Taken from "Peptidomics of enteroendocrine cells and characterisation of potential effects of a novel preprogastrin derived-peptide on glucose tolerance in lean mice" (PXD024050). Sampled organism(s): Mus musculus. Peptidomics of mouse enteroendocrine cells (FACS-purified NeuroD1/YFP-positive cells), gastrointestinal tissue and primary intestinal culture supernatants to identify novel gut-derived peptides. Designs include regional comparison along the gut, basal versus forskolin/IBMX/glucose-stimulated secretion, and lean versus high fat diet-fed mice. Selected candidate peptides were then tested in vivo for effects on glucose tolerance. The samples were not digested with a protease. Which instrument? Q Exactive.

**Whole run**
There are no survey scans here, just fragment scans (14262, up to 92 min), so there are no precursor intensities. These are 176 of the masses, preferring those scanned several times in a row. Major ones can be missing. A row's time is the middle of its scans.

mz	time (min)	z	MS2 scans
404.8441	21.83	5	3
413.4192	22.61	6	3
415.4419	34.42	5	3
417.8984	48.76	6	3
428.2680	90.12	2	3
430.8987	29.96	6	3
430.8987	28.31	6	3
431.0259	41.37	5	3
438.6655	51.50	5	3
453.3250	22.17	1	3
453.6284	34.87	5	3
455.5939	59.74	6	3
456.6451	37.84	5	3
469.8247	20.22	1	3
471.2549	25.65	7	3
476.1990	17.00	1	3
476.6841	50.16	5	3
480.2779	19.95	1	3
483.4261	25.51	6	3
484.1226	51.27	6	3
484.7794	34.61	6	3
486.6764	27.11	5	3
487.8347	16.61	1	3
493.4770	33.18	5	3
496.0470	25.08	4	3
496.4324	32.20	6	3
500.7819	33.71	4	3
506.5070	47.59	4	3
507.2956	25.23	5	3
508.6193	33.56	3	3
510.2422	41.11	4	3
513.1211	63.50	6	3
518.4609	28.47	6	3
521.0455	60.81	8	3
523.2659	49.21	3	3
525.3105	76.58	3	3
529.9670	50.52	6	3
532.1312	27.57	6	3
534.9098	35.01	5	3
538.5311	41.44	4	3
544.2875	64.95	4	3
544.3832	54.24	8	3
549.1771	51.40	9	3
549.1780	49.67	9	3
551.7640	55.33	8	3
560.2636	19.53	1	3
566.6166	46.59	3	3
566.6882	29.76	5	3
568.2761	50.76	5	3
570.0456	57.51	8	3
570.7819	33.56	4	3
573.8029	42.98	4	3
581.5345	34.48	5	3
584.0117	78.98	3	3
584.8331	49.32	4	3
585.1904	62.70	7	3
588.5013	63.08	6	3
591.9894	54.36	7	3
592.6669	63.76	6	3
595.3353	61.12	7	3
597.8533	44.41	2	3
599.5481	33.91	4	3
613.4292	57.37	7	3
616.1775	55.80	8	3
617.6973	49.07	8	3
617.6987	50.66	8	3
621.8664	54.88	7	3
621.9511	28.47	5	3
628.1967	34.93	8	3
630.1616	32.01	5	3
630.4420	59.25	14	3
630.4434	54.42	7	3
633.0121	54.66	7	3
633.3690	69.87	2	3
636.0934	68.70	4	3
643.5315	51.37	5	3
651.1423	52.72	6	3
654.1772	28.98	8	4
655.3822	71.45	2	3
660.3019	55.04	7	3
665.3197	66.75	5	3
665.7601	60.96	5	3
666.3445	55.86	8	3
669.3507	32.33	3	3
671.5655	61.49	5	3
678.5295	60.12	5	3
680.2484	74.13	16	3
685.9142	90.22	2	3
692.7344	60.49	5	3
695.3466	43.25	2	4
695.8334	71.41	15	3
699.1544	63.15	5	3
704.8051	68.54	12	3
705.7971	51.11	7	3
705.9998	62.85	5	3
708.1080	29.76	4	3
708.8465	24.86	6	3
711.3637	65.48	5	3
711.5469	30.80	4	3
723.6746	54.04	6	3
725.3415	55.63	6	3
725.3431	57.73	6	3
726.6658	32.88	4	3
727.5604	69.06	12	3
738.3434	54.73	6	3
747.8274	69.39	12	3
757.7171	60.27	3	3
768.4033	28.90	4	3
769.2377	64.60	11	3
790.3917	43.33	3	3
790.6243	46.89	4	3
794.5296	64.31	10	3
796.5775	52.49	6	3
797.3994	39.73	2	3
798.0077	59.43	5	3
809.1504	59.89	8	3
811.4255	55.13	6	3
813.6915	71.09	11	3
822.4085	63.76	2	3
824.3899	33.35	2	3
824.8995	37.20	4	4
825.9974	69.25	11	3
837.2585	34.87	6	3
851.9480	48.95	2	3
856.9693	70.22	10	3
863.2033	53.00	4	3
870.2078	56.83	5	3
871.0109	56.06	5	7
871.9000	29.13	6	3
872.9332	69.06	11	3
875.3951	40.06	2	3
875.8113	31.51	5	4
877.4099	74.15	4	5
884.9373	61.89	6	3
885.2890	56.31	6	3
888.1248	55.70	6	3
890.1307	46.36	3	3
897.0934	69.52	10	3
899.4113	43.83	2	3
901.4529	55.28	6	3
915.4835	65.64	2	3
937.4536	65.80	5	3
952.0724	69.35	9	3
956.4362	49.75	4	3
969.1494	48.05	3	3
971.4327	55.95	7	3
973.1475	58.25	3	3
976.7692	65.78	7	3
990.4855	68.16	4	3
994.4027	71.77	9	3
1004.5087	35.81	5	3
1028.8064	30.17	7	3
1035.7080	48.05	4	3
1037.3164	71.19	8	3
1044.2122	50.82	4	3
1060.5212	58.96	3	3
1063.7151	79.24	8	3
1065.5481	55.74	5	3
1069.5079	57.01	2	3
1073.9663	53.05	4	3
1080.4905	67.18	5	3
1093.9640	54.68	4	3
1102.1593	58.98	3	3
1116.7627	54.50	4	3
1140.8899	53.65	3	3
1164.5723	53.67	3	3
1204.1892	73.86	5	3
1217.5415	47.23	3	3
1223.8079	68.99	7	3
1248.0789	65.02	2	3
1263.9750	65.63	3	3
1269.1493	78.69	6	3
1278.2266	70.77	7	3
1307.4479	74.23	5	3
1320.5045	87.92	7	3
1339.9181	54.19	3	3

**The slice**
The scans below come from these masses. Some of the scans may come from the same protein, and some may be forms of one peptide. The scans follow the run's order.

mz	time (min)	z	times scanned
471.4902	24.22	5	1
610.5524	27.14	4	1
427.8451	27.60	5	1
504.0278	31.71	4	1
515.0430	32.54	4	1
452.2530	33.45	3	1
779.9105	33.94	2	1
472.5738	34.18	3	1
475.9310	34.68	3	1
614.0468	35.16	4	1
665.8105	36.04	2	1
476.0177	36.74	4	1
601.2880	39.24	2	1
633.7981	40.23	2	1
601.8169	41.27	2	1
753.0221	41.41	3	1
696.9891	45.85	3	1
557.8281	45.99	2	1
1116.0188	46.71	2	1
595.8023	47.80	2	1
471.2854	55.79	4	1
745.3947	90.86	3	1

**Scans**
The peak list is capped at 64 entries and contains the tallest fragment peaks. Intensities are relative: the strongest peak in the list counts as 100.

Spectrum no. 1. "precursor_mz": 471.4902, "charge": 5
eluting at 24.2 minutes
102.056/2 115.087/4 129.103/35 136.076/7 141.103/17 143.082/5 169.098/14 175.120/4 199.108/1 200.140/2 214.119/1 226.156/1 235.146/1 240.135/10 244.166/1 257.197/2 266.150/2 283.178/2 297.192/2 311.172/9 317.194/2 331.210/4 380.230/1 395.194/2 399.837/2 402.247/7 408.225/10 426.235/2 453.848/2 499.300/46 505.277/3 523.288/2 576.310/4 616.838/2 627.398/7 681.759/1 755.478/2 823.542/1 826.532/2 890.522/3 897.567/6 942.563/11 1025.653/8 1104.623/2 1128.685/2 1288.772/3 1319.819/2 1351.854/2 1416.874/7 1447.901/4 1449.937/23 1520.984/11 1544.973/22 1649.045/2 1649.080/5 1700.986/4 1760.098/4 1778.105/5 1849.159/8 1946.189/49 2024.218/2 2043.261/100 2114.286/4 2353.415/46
First choice: PAAAPPAEKAPAKKKAAKKPAGVR (very strong)
Protein: Histone H1.2 (H1-2, P15864)
Fragment matches: imm(E) = 102.056; int. AA-28 = 115.087; a2 = 141.103; int. AA = 143.082; b2 = 169.098; y1 = 175.120; int. KA = 200.140; int. AAA = 214.119; int. KP = 226.156; b3 = 240.135; int. KK = 257.197; int. APP = 266.150; a4 = 283.178; int. KAP = 297.192; b4 = 311.172; y3 = 331.210; a5 = 380.230; int. PPAE = 395.194; y4 = 402.247; b5 = 408.225; int. PAEK = 426.235; y5 = 499.300; b6 = 505.277; int. PPAEK = 523.288; b7 = 576.310; y6 = 627.398; y20^3 = 681.759; y7 = 755.478; y8 = 826.532; y9 = 897.567; y10 = 1025.653; y23^2 = 1128.685; y14 = 1449.937; y15 = 1520.984; y16 = 1649.080; y17-18 = 1760.098; y17 = 1778.105; y18 = 1849.159; y19 = 1946.189; y20 = 2043.261; y21 = 2114.286; precursor = 2353.415

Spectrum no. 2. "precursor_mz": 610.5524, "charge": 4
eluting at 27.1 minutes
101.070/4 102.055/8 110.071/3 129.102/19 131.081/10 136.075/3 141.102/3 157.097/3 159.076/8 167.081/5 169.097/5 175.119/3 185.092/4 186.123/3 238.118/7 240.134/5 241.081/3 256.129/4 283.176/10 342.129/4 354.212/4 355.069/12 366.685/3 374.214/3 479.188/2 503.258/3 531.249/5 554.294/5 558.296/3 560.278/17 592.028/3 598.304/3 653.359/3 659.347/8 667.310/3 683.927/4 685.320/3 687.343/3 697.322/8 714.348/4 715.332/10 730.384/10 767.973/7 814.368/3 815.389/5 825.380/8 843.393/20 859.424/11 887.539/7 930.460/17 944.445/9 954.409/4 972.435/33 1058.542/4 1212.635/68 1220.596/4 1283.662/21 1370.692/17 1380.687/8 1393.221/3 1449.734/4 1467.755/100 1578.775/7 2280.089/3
First choice: SAERSPSQEPSAPGKAEAVGEQAR (very strong)
Protein: Eukaryotic translation initiation factor 3 subunit B (Eif3b, Q8JZQ9)
Fragment matches: imm(Q) = 101.070; imm(E) = 102.055; int. VG-28 = 129.102; a2 = 131.081; int. AP-28 = 141.102; int. VG = 157.097; b2 = 159.076; int. SP-18 = 167.081; int. AP = 169.097; y1 = 175.119; int. SP = 185.092; int. GK = 186.123; int. PSA-18 = 238.118; int. PSA = 256.129; int. PGK = 283.176; int. APGK = 354.212; y3 = 374.214; y4 = 503.258; b5 = 531.249; int. PGKAEA = 554.294; y11^2 = 558.296; y5 = 560.278; y12-17^2 = 598.304; y6 = 659.347; a7 = 687.343; b7-18 = 697.322; b7 = 715.332; y7 = 730.384; b8-18 = 825.380; b8 = 843.393; y8 = 859.424; y9 = 930.460; a9 = 944.445; b9 = 972.435; y10 = 1058.542; y12 = 1212.635; y13 = 1283.662; y14 = 1370.692; y15-18 = 1449.734; y15 = 1467.755; y16-18 = 1578.775

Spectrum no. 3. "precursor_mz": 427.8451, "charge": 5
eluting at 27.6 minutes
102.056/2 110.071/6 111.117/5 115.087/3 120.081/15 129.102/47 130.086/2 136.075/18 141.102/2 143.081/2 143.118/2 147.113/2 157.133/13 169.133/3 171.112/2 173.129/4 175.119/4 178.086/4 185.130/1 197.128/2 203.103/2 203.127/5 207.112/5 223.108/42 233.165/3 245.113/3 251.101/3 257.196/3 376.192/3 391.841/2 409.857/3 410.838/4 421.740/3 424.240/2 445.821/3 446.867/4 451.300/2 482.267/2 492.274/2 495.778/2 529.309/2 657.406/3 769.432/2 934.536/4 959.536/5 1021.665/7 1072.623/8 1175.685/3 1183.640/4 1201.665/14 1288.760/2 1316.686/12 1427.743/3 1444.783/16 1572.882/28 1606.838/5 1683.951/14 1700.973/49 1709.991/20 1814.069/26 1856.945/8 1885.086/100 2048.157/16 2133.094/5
First choice: SYAIKKKDELERVAKSNR (very strong)
Protein: Small ribosomal subunit protein uS7 (Rps5, P97461)
Fragment matches: imm(E) = 102.056; imm(Y) = 136.075; int. VA-28 = 143.118; int. AI-28 = 157.133; int. VA = 171.112; y1 = 175.119; int. AI = 185.130; a2 = 223.108; b2 = 251.101; int. KK = 257.196; y3 = 376.192; precursor-18^5 = 424.240; y12^3 = 482.267; b8 = 934.536; y8 = 959.536; y9 = 1072.623; y10-18 = 1183.640; y10 = 1201.665; y11 = 1316.686; y12-17 = 1427.743; y12 = 1444.783; y13 = 1572.882; y14-17 = 1683.951; y14 = 1700.973; y15 = 1814.069; y16 = 1885.086; y17 = 2048.157

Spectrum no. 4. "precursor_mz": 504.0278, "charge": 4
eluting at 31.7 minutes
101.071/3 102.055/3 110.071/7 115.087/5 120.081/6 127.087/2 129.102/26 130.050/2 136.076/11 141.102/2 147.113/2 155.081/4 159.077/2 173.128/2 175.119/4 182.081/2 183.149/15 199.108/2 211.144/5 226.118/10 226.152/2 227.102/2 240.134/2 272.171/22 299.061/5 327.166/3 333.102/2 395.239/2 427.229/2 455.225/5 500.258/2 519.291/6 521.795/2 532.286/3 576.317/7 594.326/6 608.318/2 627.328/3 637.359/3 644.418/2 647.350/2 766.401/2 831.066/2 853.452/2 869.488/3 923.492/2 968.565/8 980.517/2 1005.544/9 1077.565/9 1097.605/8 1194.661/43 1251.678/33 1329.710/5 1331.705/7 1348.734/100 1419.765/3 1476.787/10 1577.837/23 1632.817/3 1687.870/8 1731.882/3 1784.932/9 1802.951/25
First choice: PLPQTGAPGPEVKSPREPR (very strong)
Protein: Exocyst complex component 3-like protein 4 (Exoc3l4, Q6DIA2)
Fragment matches: imm(Q) = 101.071; imm(E) = 102.055; int. PG-28 = 127.087; int. PG = 155.081; int. TG = 159.077; y1 = 175.119; a2 = 183.149; int. PE-28 = 199.108; b2 = 211.144; int. PQ = 226.118; int. PE = 227.102; y2 = 272.171; int. PQT = 327.166; y16^4 = 427.229; int. PQTGA = 455.225; b5-18 = 519.291; b6-18 = 576.317; b6 = 594.326; b7-18 = 647.350; y16^2 = 853.452; y7 = 869.488; y8 = 968.565; y9 = 1097.605; y10 = 1194.661; y11 = 1251.678; y12-17 = 1331.705; y12 = 1348.734; y13 = 1419.765; y14 = 1476.787; y15 = 1577.837; y16-18 = 1687.870; y17-18 = 1784.932; y17 = 1802.951

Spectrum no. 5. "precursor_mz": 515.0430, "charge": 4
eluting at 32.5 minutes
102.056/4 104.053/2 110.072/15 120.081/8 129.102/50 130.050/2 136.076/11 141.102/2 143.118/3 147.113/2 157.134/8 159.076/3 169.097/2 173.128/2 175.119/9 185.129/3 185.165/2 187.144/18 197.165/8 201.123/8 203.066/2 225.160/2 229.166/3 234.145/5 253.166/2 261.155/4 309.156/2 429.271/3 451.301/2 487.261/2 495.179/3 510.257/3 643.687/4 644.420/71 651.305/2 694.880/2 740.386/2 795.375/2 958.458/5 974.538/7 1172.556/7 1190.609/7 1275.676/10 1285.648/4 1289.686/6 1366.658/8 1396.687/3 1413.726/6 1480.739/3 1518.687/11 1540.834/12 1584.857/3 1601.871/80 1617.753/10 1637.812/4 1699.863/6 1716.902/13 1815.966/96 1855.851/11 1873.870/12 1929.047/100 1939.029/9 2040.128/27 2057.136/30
First choice: KIVDGRVVSETNDTRVLR (very strong)
Protein: Keratin, type I cytoskeletal 18 (Krt18, P05784) (or a close relative)
Fragment matches: imm(E) = 102.056; y1 = 175.119; b2-17 = 225.160; y17^3 = 643.687; y5 = 644.420; y12^2 = 694.880; y8 = 974.538; y10 = 1190.609; y11 = 1289.686; b13 = 1413.726; y14-17 = 1584.857; y14 = 1601.871; y15-17 = 1699.863; y15 = 1716.902; y16 = 1815.966; y17 = 1929.047; precursor = 2057.136

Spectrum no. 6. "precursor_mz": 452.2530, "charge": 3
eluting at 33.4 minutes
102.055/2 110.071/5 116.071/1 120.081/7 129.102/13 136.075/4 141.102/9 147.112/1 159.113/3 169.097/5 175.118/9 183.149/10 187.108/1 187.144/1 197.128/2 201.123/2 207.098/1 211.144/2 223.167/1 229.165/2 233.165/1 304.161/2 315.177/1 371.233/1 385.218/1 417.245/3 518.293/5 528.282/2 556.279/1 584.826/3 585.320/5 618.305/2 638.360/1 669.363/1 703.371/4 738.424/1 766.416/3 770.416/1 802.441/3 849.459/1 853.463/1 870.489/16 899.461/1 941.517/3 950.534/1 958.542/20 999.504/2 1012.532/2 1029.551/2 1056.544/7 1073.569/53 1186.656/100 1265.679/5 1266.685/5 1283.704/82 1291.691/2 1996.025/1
First choice: APIDRVGQTIER (very strong)
Protein: Heterogeneous nuclear ribonucleoprotein M (Hnrnpm, Q9D0E1)
Fragment matches: imm(E) = 102.055; a2 = 141.102; b2 = 169.097; y1 = 175.118; int. PI-28 = 183.149; int. PI = 211.144; y2 = 304.161; int. IDR = 385.218; y3 = 417.245; y4 = 518.293; y9-18^2 = 528.282; y10-18^2 = 584.826; y10-17^2 = 585.320; int. PIDRVG = 638.360; y6 = 703.371; y7 = 802.441; y8-17 = 941.517; y8 = 958.542; y9-17 = 1056.544; y9 = 1073.569; y10 = 1186.656; y11-17 = 1266.685; y11 = 1283.704

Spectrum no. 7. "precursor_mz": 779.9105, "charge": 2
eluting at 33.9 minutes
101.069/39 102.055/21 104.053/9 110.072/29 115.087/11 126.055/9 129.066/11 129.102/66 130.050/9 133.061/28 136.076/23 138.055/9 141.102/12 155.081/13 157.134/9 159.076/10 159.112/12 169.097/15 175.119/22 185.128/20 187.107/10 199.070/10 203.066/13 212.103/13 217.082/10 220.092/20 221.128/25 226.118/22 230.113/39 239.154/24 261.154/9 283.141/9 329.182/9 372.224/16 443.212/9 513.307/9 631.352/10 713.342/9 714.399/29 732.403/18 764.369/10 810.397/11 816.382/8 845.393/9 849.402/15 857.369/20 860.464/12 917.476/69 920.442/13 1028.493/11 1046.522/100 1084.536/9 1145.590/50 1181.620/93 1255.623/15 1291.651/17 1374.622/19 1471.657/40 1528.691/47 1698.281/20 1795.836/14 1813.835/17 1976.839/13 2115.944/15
First choice: LATQVEGQTTNLQR (very strong)
Protein: Junction plakoglobin (Jup, Q02257)
Fragment matches: imm(E) = 102.055; a2 = 157.134; y1 = 175.119; b2 = 185.128; int. TQV = 329.182; b5 = 513.307; y5 = 631.352; y6 = 732.403; b8-17 = 810.397; y7 = 860.464; y8 = 917.476; y9 = 1046.522; y10 = 1145.590

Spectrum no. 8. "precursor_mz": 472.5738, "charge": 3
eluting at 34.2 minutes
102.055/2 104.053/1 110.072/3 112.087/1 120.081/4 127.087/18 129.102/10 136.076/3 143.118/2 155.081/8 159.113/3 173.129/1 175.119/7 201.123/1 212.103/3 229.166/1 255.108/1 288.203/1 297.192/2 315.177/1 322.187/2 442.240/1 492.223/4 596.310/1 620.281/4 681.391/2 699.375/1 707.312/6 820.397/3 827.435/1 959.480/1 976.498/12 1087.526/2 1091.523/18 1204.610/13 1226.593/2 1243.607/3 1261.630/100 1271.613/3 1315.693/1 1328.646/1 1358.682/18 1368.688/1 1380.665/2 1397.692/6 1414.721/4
First choice: GPGIDRISGAGMER (very strong)
Protein: Heterogeneous nuclear ribonucleoprotein M (Hnrnpm, Q9D0E1)
Fragment matches: imm(E) = 102.055; imm(M) = 104.053; imm(R-17) = 112.087; a2 = 127.087; b2 = 155.081; int. IS-28 = 173.129; y1 = 175.119; int. IS = 201.123; b3 = 212.103; int. GIDR = 442.240; y4 = 492.223; b6 = 596.310; y6 = 620.281; y7 = 707.312; y8 = 820.397; y9-17 = 959.480; y9 = 976.498; y10 = 1091.523; y11 = 1204.610; y12 = 1261.630; y13 = 1358.682

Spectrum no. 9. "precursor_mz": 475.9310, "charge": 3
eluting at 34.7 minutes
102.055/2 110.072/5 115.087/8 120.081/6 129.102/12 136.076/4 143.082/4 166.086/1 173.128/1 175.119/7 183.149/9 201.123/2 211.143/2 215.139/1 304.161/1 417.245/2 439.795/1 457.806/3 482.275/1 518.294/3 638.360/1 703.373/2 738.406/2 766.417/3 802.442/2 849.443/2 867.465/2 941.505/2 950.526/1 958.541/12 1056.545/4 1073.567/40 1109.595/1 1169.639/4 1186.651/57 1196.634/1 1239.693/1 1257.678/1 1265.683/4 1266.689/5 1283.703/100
Relative to scan 6, this peptide measures about 71.03 Da heavier. The peaks in common include that scan's y3, y4, y6, y7, y8, y9, y10 and y11.
First choice: AAPIDRVGQTIER (very strong)
Protein: Heterogeneous nuclear ribonucleoprotein M (Hnrnpm, Q9D0E1)
Fragment matches: imm(E) = 102.055; a2 = 115.087; b2 = 143.082; y1 = 175.119; int. PI-28 = 183.149; int. PI = 211.143; int. TI = 215.139; y2 = 304.161; y3 = 417.245; int. PIDR = 482.275; y4 = 518.294; int. PIDRVG = 638.360; y6 = 703.373; y7 = 802.442; y8 = 958.541; y9-17 = 1056.545; y9 = 1073.567; y10 = 1186.651; y11-17 = 1266.689; y11 = 1283.703

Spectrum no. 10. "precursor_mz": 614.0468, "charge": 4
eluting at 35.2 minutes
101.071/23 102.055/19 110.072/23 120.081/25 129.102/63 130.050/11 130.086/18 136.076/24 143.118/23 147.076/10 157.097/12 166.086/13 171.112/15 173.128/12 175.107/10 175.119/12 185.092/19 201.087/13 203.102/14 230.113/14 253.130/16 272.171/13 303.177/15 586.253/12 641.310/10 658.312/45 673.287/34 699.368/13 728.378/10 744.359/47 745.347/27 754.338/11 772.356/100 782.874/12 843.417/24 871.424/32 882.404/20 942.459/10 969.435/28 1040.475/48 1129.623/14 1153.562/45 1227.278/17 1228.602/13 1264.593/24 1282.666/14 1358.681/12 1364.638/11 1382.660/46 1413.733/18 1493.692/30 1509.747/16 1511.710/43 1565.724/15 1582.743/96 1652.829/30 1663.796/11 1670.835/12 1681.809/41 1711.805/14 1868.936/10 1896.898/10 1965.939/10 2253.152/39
First choice: ANREDSVVAETQLASHSPEEQR (very strong)
Protein: LIM domain only 7 (Lmo7, A0AAQ4VMW3)
Fragment matches: imm(Q) = 101.071; imm(E) = 102.055; imm(H) = 110.072; int. VA-28 = 143.118; int. SP-28 = 157.097; int. VA = 171.112; y1 = 175.119; int. SP = 185.092; int. AE = 201.087; int. TQ = 230.113; y2 = 303.177; b5 = 586.253; y11^2 = 641.310; y5 = 658.312; b6 = 673.287; a7 = 744.359; y6 = 745.347; b7-18 = 754.338; b7 = 772.356; y14-18^2 = 782.874; b8 = 871.424; y7 = 882.404; b9 = 942.459; y8 = 969.435; y9 = 1040.475; y10 = 1153.562; y11-17 = 1264.593; y12-18 = 1364.638; y12 = 1382.660; y13-18 = 1493.692; y13 = 1511.710; y14-17 = 1565.724; y14 = 1582.743; y15-18 = 1663.796; y15 = 1681.809

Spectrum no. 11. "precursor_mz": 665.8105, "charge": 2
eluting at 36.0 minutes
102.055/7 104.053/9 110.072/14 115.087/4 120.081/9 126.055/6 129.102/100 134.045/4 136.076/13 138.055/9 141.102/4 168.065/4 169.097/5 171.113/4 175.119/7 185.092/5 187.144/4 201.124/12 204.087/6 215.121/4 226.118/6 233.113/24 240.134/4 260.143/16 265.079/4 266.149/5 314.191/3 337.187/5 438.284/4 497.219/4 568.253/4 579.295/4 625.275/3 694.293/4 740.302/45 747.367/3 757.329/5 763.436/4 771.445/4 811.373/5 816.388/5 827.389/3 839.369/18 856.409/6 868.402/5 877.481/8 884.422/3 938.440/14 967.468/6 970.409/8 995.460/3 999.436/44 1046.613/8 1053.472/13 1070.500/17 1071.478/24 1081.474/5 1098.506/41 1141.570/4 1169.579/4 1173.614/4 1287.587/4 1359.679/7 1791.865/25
First choice: MKPPAAC[+57.0215]AGDVVD (very strong)
Protein: Thimet oligopeptidase (Thop1, Q8C1A5)
Fragment matches: imm(M) = 104.053; y1 = 134.045; y2 = 233.113; int. PAA = 240.134; b2 = 260.143; int. PPA = 266.149; int. PPAA = 337.187; int. PPAAC[+57.0215] = 497.219; int. PPAAC[+57.0215]A = 568.253; b6-17 = 579.295; b8 = 827.389; b10 = 999.436; y11-18 = 1053.472; y11 = 1071.478; b11-17 = 1081.474; b11 = 1098.506

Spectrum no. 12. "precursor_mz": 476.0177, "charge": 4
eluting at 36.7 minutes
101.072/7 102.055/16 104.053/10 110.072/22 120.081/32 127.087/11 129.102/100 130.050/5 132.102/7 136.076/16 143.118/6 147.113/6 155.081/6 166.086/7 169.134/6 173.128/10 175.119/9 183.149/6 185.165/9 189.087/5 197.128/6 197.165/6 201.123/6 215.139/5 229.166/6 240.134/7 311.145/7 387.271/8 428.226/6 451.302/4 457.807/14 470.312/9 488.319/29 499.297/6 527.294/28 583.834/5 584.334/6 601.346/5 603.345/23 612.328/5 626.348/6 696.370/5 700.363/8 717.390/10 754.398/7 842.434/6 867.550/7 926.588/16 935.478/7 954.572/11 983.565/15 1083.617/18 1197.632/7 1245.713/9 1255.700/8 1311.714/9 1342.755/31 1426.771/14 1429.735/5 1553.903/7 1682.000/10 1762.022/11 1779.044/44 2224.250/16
First choice: KIVDGRVVSETNDTRVL (very strong)
Protein: Keratin, type I cytoskeletal 18 (Krt18, P05784) (or a close relative)
Fragment matches: imm(E) = 102.055; y1 = 132.102; y3 = 387.271; y4-18 = 470.312; y4 = 488.319; b11-18^2 = 583.834; b11-18^2 isotope = 584.334; y5 = 603.345; y6-17 = 700.363; y6 = 717.390; b8 = 867.550; b9 = 954.572; b10 = 1083.617

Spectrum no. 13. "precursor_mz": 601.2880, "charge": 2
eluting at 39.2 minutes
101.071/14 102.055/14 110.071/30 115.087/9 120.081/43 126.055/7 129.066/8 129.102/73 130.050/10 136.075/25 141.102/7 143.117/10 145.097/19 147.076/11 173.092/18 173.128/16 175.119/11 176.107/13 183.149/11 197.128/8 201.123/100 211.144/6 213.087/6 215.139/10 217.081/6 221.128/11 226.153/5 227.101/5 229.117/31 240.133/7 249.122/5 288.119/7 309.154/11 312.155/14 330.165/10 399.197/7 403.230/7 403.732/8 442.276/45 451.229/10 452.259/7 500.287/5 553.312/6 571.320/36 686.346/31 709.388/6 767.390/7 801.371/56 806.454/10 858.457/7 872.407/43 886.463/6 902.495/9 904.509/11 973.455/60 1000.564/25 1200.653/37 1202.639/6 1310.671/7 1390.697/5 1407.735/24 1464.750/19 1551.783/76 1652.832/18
First choice: DITADDEPLGR (very strong)
Protein: Peptidyl-prolyl cis-trans isomerase A (Ppia, P17742)
Fragment matches: imm(E) = 102.055; y1 = 175.119; a2 = 201.123; b2 = 229.117; int. TAD = 288.119; b3-18 = 312.155; b3 = 330.165; y4 = 442.276; y5-18 = 553.312; y5 = 571.320; y6 = 686.346; y7 = 801.371; y8 = 872.407; y9 = 973.455

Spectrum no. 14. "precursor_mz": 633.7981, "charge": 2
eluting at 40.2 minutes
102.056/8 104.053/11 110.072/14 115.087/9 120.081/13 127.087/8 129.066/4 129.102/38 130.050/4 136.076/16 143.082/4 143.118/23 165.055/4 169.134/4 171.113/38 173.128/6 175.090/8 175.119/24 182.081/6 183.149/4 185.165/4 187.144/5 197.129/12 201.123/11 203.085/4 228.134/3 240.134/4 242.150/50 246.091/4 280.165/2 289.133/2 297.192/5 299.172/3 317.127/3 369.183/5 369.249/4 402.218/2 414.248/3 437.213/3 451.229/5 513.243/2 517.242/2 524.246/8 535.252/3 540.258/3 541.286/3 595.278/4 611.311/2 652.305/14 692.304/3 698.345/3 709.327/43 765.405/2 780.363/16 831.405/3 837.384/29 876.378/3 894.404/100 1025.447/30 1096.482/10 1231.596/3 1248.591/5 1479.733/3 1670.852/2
First choice: GLAMGGAGGASFDR (very strong)
Protein: Heterogeneous nuclear ribonucleoprotein M (Hnrnpm, Q9D0E1)
Fragment matches: imm(M) = 104.053; imm(F) = 120.081; int. GA = 129.066; a2 = 143.118; b2 = 171.113; int. AM-28 = 175.090; y1 = 175.119; int. AM = 203.085; b3 = 242.150; int. MGG = 246.091; int. AMGG = 317.127; y3 = 437.213; y4 = 524.246; b7-18 = 540.258; y5 = 595.278; y6 = 652.305; y7-17 = 692.304; y7 = 709.327; y8 = 780.363; y9 = 837.384; y10 = 894.404; y11 = 1025.447; y12 = 1096.482

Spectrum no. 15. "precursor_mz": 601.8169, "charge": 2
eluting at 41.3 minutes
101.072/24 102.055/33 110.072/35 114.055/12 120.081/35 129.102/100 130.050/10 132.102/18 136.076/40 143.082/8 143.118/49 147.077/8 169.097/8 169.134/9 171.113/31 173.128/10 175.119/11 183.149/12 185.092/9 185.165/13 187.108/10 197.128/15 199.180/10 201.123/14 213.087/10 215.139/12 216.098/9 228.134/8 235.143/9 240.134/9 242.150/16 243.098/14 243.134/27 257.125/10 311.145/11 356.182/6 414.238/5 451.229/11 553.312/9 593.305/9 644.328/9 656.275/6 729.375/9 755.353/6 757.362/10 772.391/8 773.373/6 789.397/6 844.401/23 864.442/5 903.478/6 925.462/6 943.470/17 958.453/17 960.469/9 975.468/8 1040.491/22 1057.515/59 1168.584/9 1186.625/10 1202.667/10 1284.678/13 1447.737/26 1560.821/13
First choice: GLETEKADVQL (very strong)
Protein: Caveolin-2 (Cav2, Q9WVC3)
Fragment matches: imm(Q) = 101.072; imm(E) = 102.055; y1 = 132.102; a2 = 143.118; b2 = 171.113; y2-18 = 242.150; y2-17 = 243.134; precursor-17^2 = 593.305; b7 = 729.375; b8 = 844.401; y8 = 903.478; b9-18 = 925.462; b9 = 943.470

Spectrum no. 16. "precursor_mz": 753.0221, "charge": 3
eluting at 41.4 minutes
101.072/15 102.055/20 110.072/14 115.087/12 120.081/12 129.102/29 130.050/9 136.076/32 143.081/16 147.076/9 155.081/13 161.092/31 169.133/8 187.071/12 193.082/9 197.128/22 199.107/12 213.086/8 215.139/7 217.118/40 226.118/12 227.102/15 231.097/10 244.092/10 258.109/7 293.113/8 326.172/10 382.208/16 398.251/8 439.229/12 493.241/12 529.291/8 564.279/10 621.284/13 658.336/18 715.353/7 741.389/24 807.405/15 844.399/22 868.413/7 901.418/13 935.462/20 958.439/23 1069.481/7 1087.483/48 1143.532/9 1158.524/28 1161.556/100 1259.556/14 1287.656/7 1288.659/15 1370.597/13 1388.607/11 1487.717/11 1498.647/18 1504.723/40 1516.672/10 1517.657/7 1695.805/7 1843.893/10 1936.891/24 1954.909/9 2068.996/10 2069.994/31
First choice: RLQMEGEGGEATEQPGLNGAAAA (very strong)
Protein: EF-hand domain-containing protein D2 (Efhd2, Q9D8Y0)
Fragment matches: imm(Q) = 101.072; imm(E) = 102.055; y2-18 = 143.081; y2 = 161.092; int. GEG = 244.092; int. GEA = 258.109; int. PGLN = 382.208; b3 = 398.251; int. PGLNG = 439.229; b4 = 529.291; b12-18^2 = 621.284; b5 = 658.336; b6 = 715.353; y9 = 741.389; b7 = 844.399; b8 = 901.418; b9 = 958.439; b10-18 = 1069.481; b10 = 1087.483; b11 = 1158.524; b12 = 1259.556; b13-18 = 1370.597; b13 = 1388.607; b14-18 = 1498.647; b14 = 1516.672; b19-18 = 1936.891; b19 = 1954.909

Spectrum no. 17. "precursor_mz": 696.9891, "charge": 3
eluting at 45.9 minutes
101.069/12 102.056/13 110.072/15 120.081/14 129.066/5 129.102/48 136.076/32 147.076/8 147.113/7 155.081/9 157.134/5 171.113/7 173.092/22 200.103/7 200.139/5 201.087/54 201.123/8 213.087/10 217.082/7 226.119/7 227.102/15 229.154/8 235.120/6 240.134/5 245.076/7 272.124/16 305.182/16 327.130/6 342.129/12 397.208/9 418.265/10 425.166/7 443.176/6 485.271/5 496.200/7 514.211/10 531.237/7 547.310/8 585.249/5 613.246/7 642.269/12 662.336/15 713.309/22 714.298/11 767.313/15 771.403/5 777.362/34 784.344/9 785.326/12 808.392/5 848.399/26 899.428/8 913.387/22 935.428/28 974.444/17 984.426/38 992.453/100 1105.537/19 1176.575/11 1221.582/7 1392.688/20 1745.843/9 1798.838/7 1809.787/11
First choice: AEAPDETAQALGSADDELSAK (very strong)
Protein: EF-hand domain-containing protein D2 (Efhd2, Q9D8Y0)
Fragment matches: imm(E) = 102.056; y1-18 = 129.102; y1 = 147.113; int. LG = 171.113; a2 = 173.092; int. AQ = 200.103; y2-18 = 200.139; b2 = 201.087; y2-17 = 201.123; int. PD = 213.087; int. DE-28 = 217.082; int. DE = 245.076; b3 = 272.124; y3 = 305.182; int. PDE = 342.129; y4 = 418.265; int. PDET = 443.176; int. PDETA = 514.211; y5 = 547.310; a6 = 585.249; b6 = 613.246; int. PDETAQ = 642.269; y6 = 662.336; b7 = 714.298; b8-18 = 767.313; y7 = 777.362; b8 = 785.326; y8 = 848.399; b9 = 913.387; y9 = 935.428; y10-18 = 974.444; b10 = 984.426; y10 = 992.453; y11 = 1105.537; y12 = 1176.575

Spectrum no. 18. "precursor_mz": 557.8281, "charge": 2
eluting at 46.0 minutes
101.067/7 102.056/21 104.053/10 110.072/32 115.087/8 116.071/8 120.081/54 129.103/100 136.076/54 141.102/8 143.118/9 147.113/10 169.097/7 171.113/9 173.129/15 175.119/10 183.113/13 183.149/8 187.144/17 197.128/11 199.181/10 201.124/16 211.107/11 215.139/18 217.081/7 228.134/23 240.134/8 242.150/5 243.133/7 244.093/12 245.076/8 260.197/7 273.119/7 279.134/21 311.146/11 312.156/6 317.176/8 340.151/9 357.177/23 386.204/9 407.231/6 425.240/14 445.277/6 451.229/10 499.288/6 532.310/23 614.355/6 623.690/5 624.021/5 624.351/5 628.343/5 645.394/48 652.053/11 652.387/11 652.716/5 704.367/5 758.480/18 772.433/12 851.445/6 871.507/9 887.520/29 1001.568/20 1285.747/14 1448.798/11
First choice: INEILSNALK (very strong)
Protein: Heterogeneous nuclear ribonucleoprotein M (Hnrnpm, Q9D0E1)
Fragment matches: imm(E) = 102.056; y1-18 = 129.103; y1 = 147.113; b2-17 = 211.107; b2 = 228.134; y2 = 260.197; int. SNA = 273.119; b3-17 = 340.151; b3 = 357.177; int. LSNA = 386.204; y4 = 445.277; y5 = 532.310; y6 = 645.394; y7 = 758.480; y8 = 887.520; y9 = 1001.568

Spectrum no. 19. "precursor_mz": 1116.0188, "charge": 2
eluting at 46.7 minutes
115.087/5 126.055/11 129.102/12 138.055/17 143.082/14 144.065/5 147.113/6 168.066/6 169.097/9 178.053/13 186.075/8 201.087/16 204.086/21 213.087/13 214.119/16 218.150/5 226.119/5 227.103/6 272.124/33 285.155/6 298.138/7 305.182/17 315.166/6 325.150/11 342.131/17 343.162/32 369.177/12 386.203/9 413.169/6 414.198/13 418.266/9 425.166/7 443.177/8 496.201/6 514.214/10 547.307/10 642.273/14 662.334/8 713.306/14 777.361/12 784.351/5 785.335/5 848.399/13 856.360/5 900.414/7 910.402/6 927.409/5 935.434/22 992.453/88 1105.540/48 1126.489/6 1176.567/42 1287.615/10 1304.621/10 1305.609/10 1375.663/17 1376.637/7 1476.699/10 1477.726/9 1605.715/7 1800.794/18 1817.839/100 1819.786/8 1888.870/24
Against scan 17, this peptide measures about 142.08 Da heavier. Shared peaks include scan 17's y5, y6, y7, y8, y9, y10, y11 and y12. Shifted by that mass: scan 17's b2 to 343.162 (b4 here), b3 to 414.198 (b5 here), b7 to 856.360 (b9 here), b8 to 927.409 (b10 here), b10 to 1126.489 (b12 here).
First choice: AAAEAPDETAQALGSADDELSAK (very strong)
Protein: EF-hand domain-containing protein D2 (Efhd2, Q9D8Y0)
Fragment matches: a2 = 115.087; y1-18 = 129.102; b2 = 143.082; y1 = 147.113; int. AP = 169.097; int. AE = 201.087; int. PD = 213.087; b3 = 214.119; y2 = 218.150; int. AAE = 272.124; int. EAP = 298.138; y3 = 305.182; a4 = 315.166; b4-18 = 325.150; int. PDE = 342.131; b4 = 343.162; int. AEAP = 369.177; a5 = 386.203; int. EAPD = 413.169; b5 = 414.198; y4 = 418.266; int. PDET = 443.177; int. PDETA = 514.214; y5 = 547.307; int. PDETAQ = 642.273; y6 = 662.334; y7 = 777.361; y8 = 848.399; b9 = 856.360; y18-18^2 = 900.414; b10 = 927.409; y9 = 935.434; y10 = 992.453; y11 = 1105.540; b12 = 1126.489; y12 = 1176.567; y13-17 = 1287.615; y13 = 1304.621; y14 = 1375.663; y15 = 1476.699; y18-17 = 1800.794; y18 = 1817.839; y19 = 1888.870

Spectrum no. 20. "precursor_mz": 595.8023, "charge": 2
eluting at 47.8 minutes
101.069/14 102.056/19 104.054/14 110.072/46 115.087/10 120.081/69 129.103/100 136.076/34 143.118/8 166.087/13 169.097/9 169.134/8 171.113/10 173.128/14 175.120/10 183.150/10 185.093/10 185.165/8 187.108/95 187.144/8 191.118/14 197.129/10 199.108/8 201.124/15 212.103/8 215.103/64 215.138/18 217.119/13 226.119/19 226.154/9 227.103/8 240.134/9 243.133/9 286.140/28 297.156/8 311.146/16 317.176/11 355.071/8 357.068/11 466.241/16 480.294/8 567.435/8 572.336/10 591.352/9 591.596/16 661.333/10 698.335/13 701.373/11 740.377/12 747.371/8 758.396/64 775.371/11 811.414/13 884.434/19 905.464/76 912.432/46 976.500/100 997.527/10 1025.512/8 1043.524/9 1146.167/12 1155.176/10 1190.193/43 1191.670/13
First choice: DVAFGERHLF (very strong)
Protein: Collagen alpha-1(VI) chain (Col6a1, Q04857)
Fragment matches: imm(E) = 102.056; imm(H) = 110.072; imm(F) = 120.081; int. VA-28 = 143.118; y1 = 166.087; int. VA = 171.113; a2 = 187.108; b2 = 215.103; b3 = 286.140; y4 = 572.336; y5 = 701.373; y6-18 = 740.377; y6 = 758.396; b7 = 775.371; a8 = 884.434; y7 = 905.464; b8 = 912.432; y8 = 976.500; a9 = 997.527; b9 = 1025.512

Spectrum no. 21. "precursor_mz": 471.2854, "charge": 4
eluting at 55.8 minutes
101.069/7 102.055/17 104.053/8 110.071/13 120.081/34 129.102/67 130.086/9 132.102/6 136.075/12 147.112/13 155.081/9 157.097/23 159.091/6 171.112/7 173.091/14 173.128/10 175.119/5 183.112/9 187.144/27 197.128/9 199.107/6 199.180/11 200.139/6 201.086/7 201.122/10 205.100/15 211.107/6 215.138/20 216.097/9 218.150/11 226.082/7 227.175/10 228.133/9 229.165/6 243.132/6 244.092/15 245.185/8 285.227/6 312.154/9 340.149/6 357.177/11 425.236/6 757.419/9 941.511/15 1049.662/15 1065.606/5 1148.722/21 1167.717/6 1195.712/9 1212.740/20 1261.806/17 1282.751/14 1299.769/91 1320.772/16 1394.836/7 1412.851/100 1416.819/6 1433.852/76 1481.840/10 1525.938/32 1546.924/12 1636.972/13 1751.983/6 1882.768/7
Relative to scan 18, this peptide measures about 767.47 Da heavier. The peaks in common include that scan's b2, b3 and y1. Moved by the same mass: that scan's y4 to 1212.740 (y11 here), y5 to 1299.769 (y12 here), y6 to 1412.851 (y13 here), y7 to 1525.938 (y14 here).
First choice: INEILSNALKRGEIIAK (strong)
Protein: Heterogeneous nuclear ribonucleoprotein M (Hnrnpm, Q9D0E1)
Fragment matches: imm(E) = 102.055; y1-18 = 129.102; y1-17 = 130.086; y1 = 147.112; a2 = 200.139; y2-17 = 201.122; b2-17 = 211.107; y2 = 218.150; b2 = 228.133; b3-17 = 340.149; b3 = 357.177; y11-17 = 1195.712; y11 = 1212.740; y12-17 = 1282.751; y12 = 1299.769; y13-18 = 1394.836; y13 = 1412.851; y14 = 1525.938; y15-18 = 1636.972; y16-17 = 1751.983

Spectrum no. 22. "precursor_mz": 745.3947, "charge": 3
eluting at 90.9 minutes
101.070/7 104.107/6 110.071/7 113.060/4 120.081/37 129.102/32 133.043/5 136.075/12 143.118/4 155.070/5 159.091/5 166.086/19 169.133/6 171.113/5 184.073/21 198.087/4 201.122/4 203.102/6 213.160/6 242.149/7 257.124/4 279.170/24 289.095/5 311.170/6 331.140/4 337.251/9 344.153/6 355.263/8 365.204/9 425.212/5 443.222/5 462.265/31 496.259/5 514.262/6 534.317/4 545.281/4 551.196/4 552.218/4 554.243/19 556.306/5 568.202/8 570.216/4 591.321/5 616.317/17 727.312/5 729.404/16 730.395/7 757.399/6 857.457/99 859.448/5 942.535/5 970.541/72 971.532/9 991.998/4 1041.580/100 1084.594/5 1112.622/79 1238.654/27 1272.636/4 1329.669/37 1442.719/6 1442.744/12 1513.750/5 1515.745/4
First choice: [+42.0106]-AFRQALQLAAC[+57.0215]GLAGGSAAVLF (very strong)
Protein: Serine/threonine-protein phosphatase PGAM5, mitochondrial (Pgam5, Q8BX10)
Fragment matches: imm(Q) = 101.070; imm(F) = 120.081; imm(C(cam)) = 133.043; int. GL-28 = 143.118; y1 = 166.086; int. GL = 171.113; int. VL = 213.160; int. LQ = 242.149; y2 = 279.170; int. AC[+57.0215]G = 289.095; int. C[+57.0215]GL = 331.140; b6^2 = 365.204; b4 = 545.281; b5 = 616.317; b6 = 729.404; b14^2 = 757.399; b7 = 857.457; b8 = 970.541; b9 = 1041.580; b10 = 1112.622; b11 = 1272.636; b12 = 1329.669; b13 = 1442.744

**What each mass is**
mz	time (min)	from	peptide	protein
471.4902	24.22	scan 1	PAAAPPAEKAPAKKKAAKKPAGVR	H1-2
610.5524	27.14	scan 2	SAERSPSQEPSAPGKAEAVGEQAR	Eif3b
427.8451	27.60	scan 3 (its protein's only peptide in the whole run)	SYAIKKKDELERVAKSNR	Rps5 (rests on one peptide)
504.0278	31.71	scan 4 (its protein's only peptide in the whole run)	PLPQTGAPGPEVKSPREPR	Exoc3l4 (rests on one peptide)
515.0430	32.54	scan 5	KIVDGRVVSETNDTRVLR	Krt18 (or a close relative)
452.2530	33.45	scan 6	APIDRVGQTIER	Hnrnpm
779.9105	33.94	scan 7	LATQVEGQTTNLQR	Jup
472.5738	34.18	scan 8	GPGIDRISGAGMER	Hnrnpm
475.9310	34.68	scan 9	AAPIDRVGQTIER	Hnrnpm
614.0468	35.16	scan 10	ANREDSVVAETQLASHSPEEQR	Lmo7
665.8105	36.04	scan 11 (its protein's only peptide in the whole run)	MKPPAAC[+57.0215]AGDVVD	Thop1 (rests on one peptide)
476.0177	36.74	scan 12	KIVDGRVVSETNDTRVL	Krt18 (or a close relative)
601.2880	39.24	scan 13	DITADDEPLGR	Ppia
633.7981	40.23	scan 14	GLAMGGAGGASFDR	Hnrnpm
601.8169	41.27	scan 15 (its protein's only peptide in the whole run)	GLETEKADVQL	Cav2 (rests on one peptide)
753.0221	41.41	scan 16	RLQMEGEGGEATEQPGLNGAAAA	Efhd2
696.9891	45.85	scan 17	AEAPDETAQALGSADDELSAK	Efhd2
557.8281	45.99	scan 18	INEILSNALK	Hnrnpm
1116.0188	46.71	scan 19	AAAEAPDETAQALGSADDELSAK	Efhd2
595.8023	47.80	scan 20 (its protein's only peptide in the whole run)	DVAFGERHLF	Col6a1 (rests on one peptide)
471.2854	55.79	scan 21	INEILSNALKRGEIIAK	Hnrnpm
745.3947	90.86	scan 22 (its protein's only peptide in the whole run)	[+42.0106]-AFRQALQLAAC[+57.0215]GLAGGSAAVLF	Pgam5 (rests on one peptide)

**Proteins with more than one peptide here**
- Scans 5 and 12: 2 peptides of Keratin, type I cytoskeletal 18 (Krt18, P05784). These scans cover residues 405-422 of its 423 residues.
- Scans 6, 8, 9, 14, 18 and 21: 6 peptides of Heterogeneous nuclear ribonucleoprotein M (Hnrnpm, Q9D0E1). These scans cover residues 371-387, 404-417, 497-509 and 607-620 of its 729 residues.
- Scans 16, 17 and 19: 3 peptides of EF-hand domain-containing protein D2 (Efhd2, Q9D8Y0). These scans cover residues 13-58 of its 240 residues.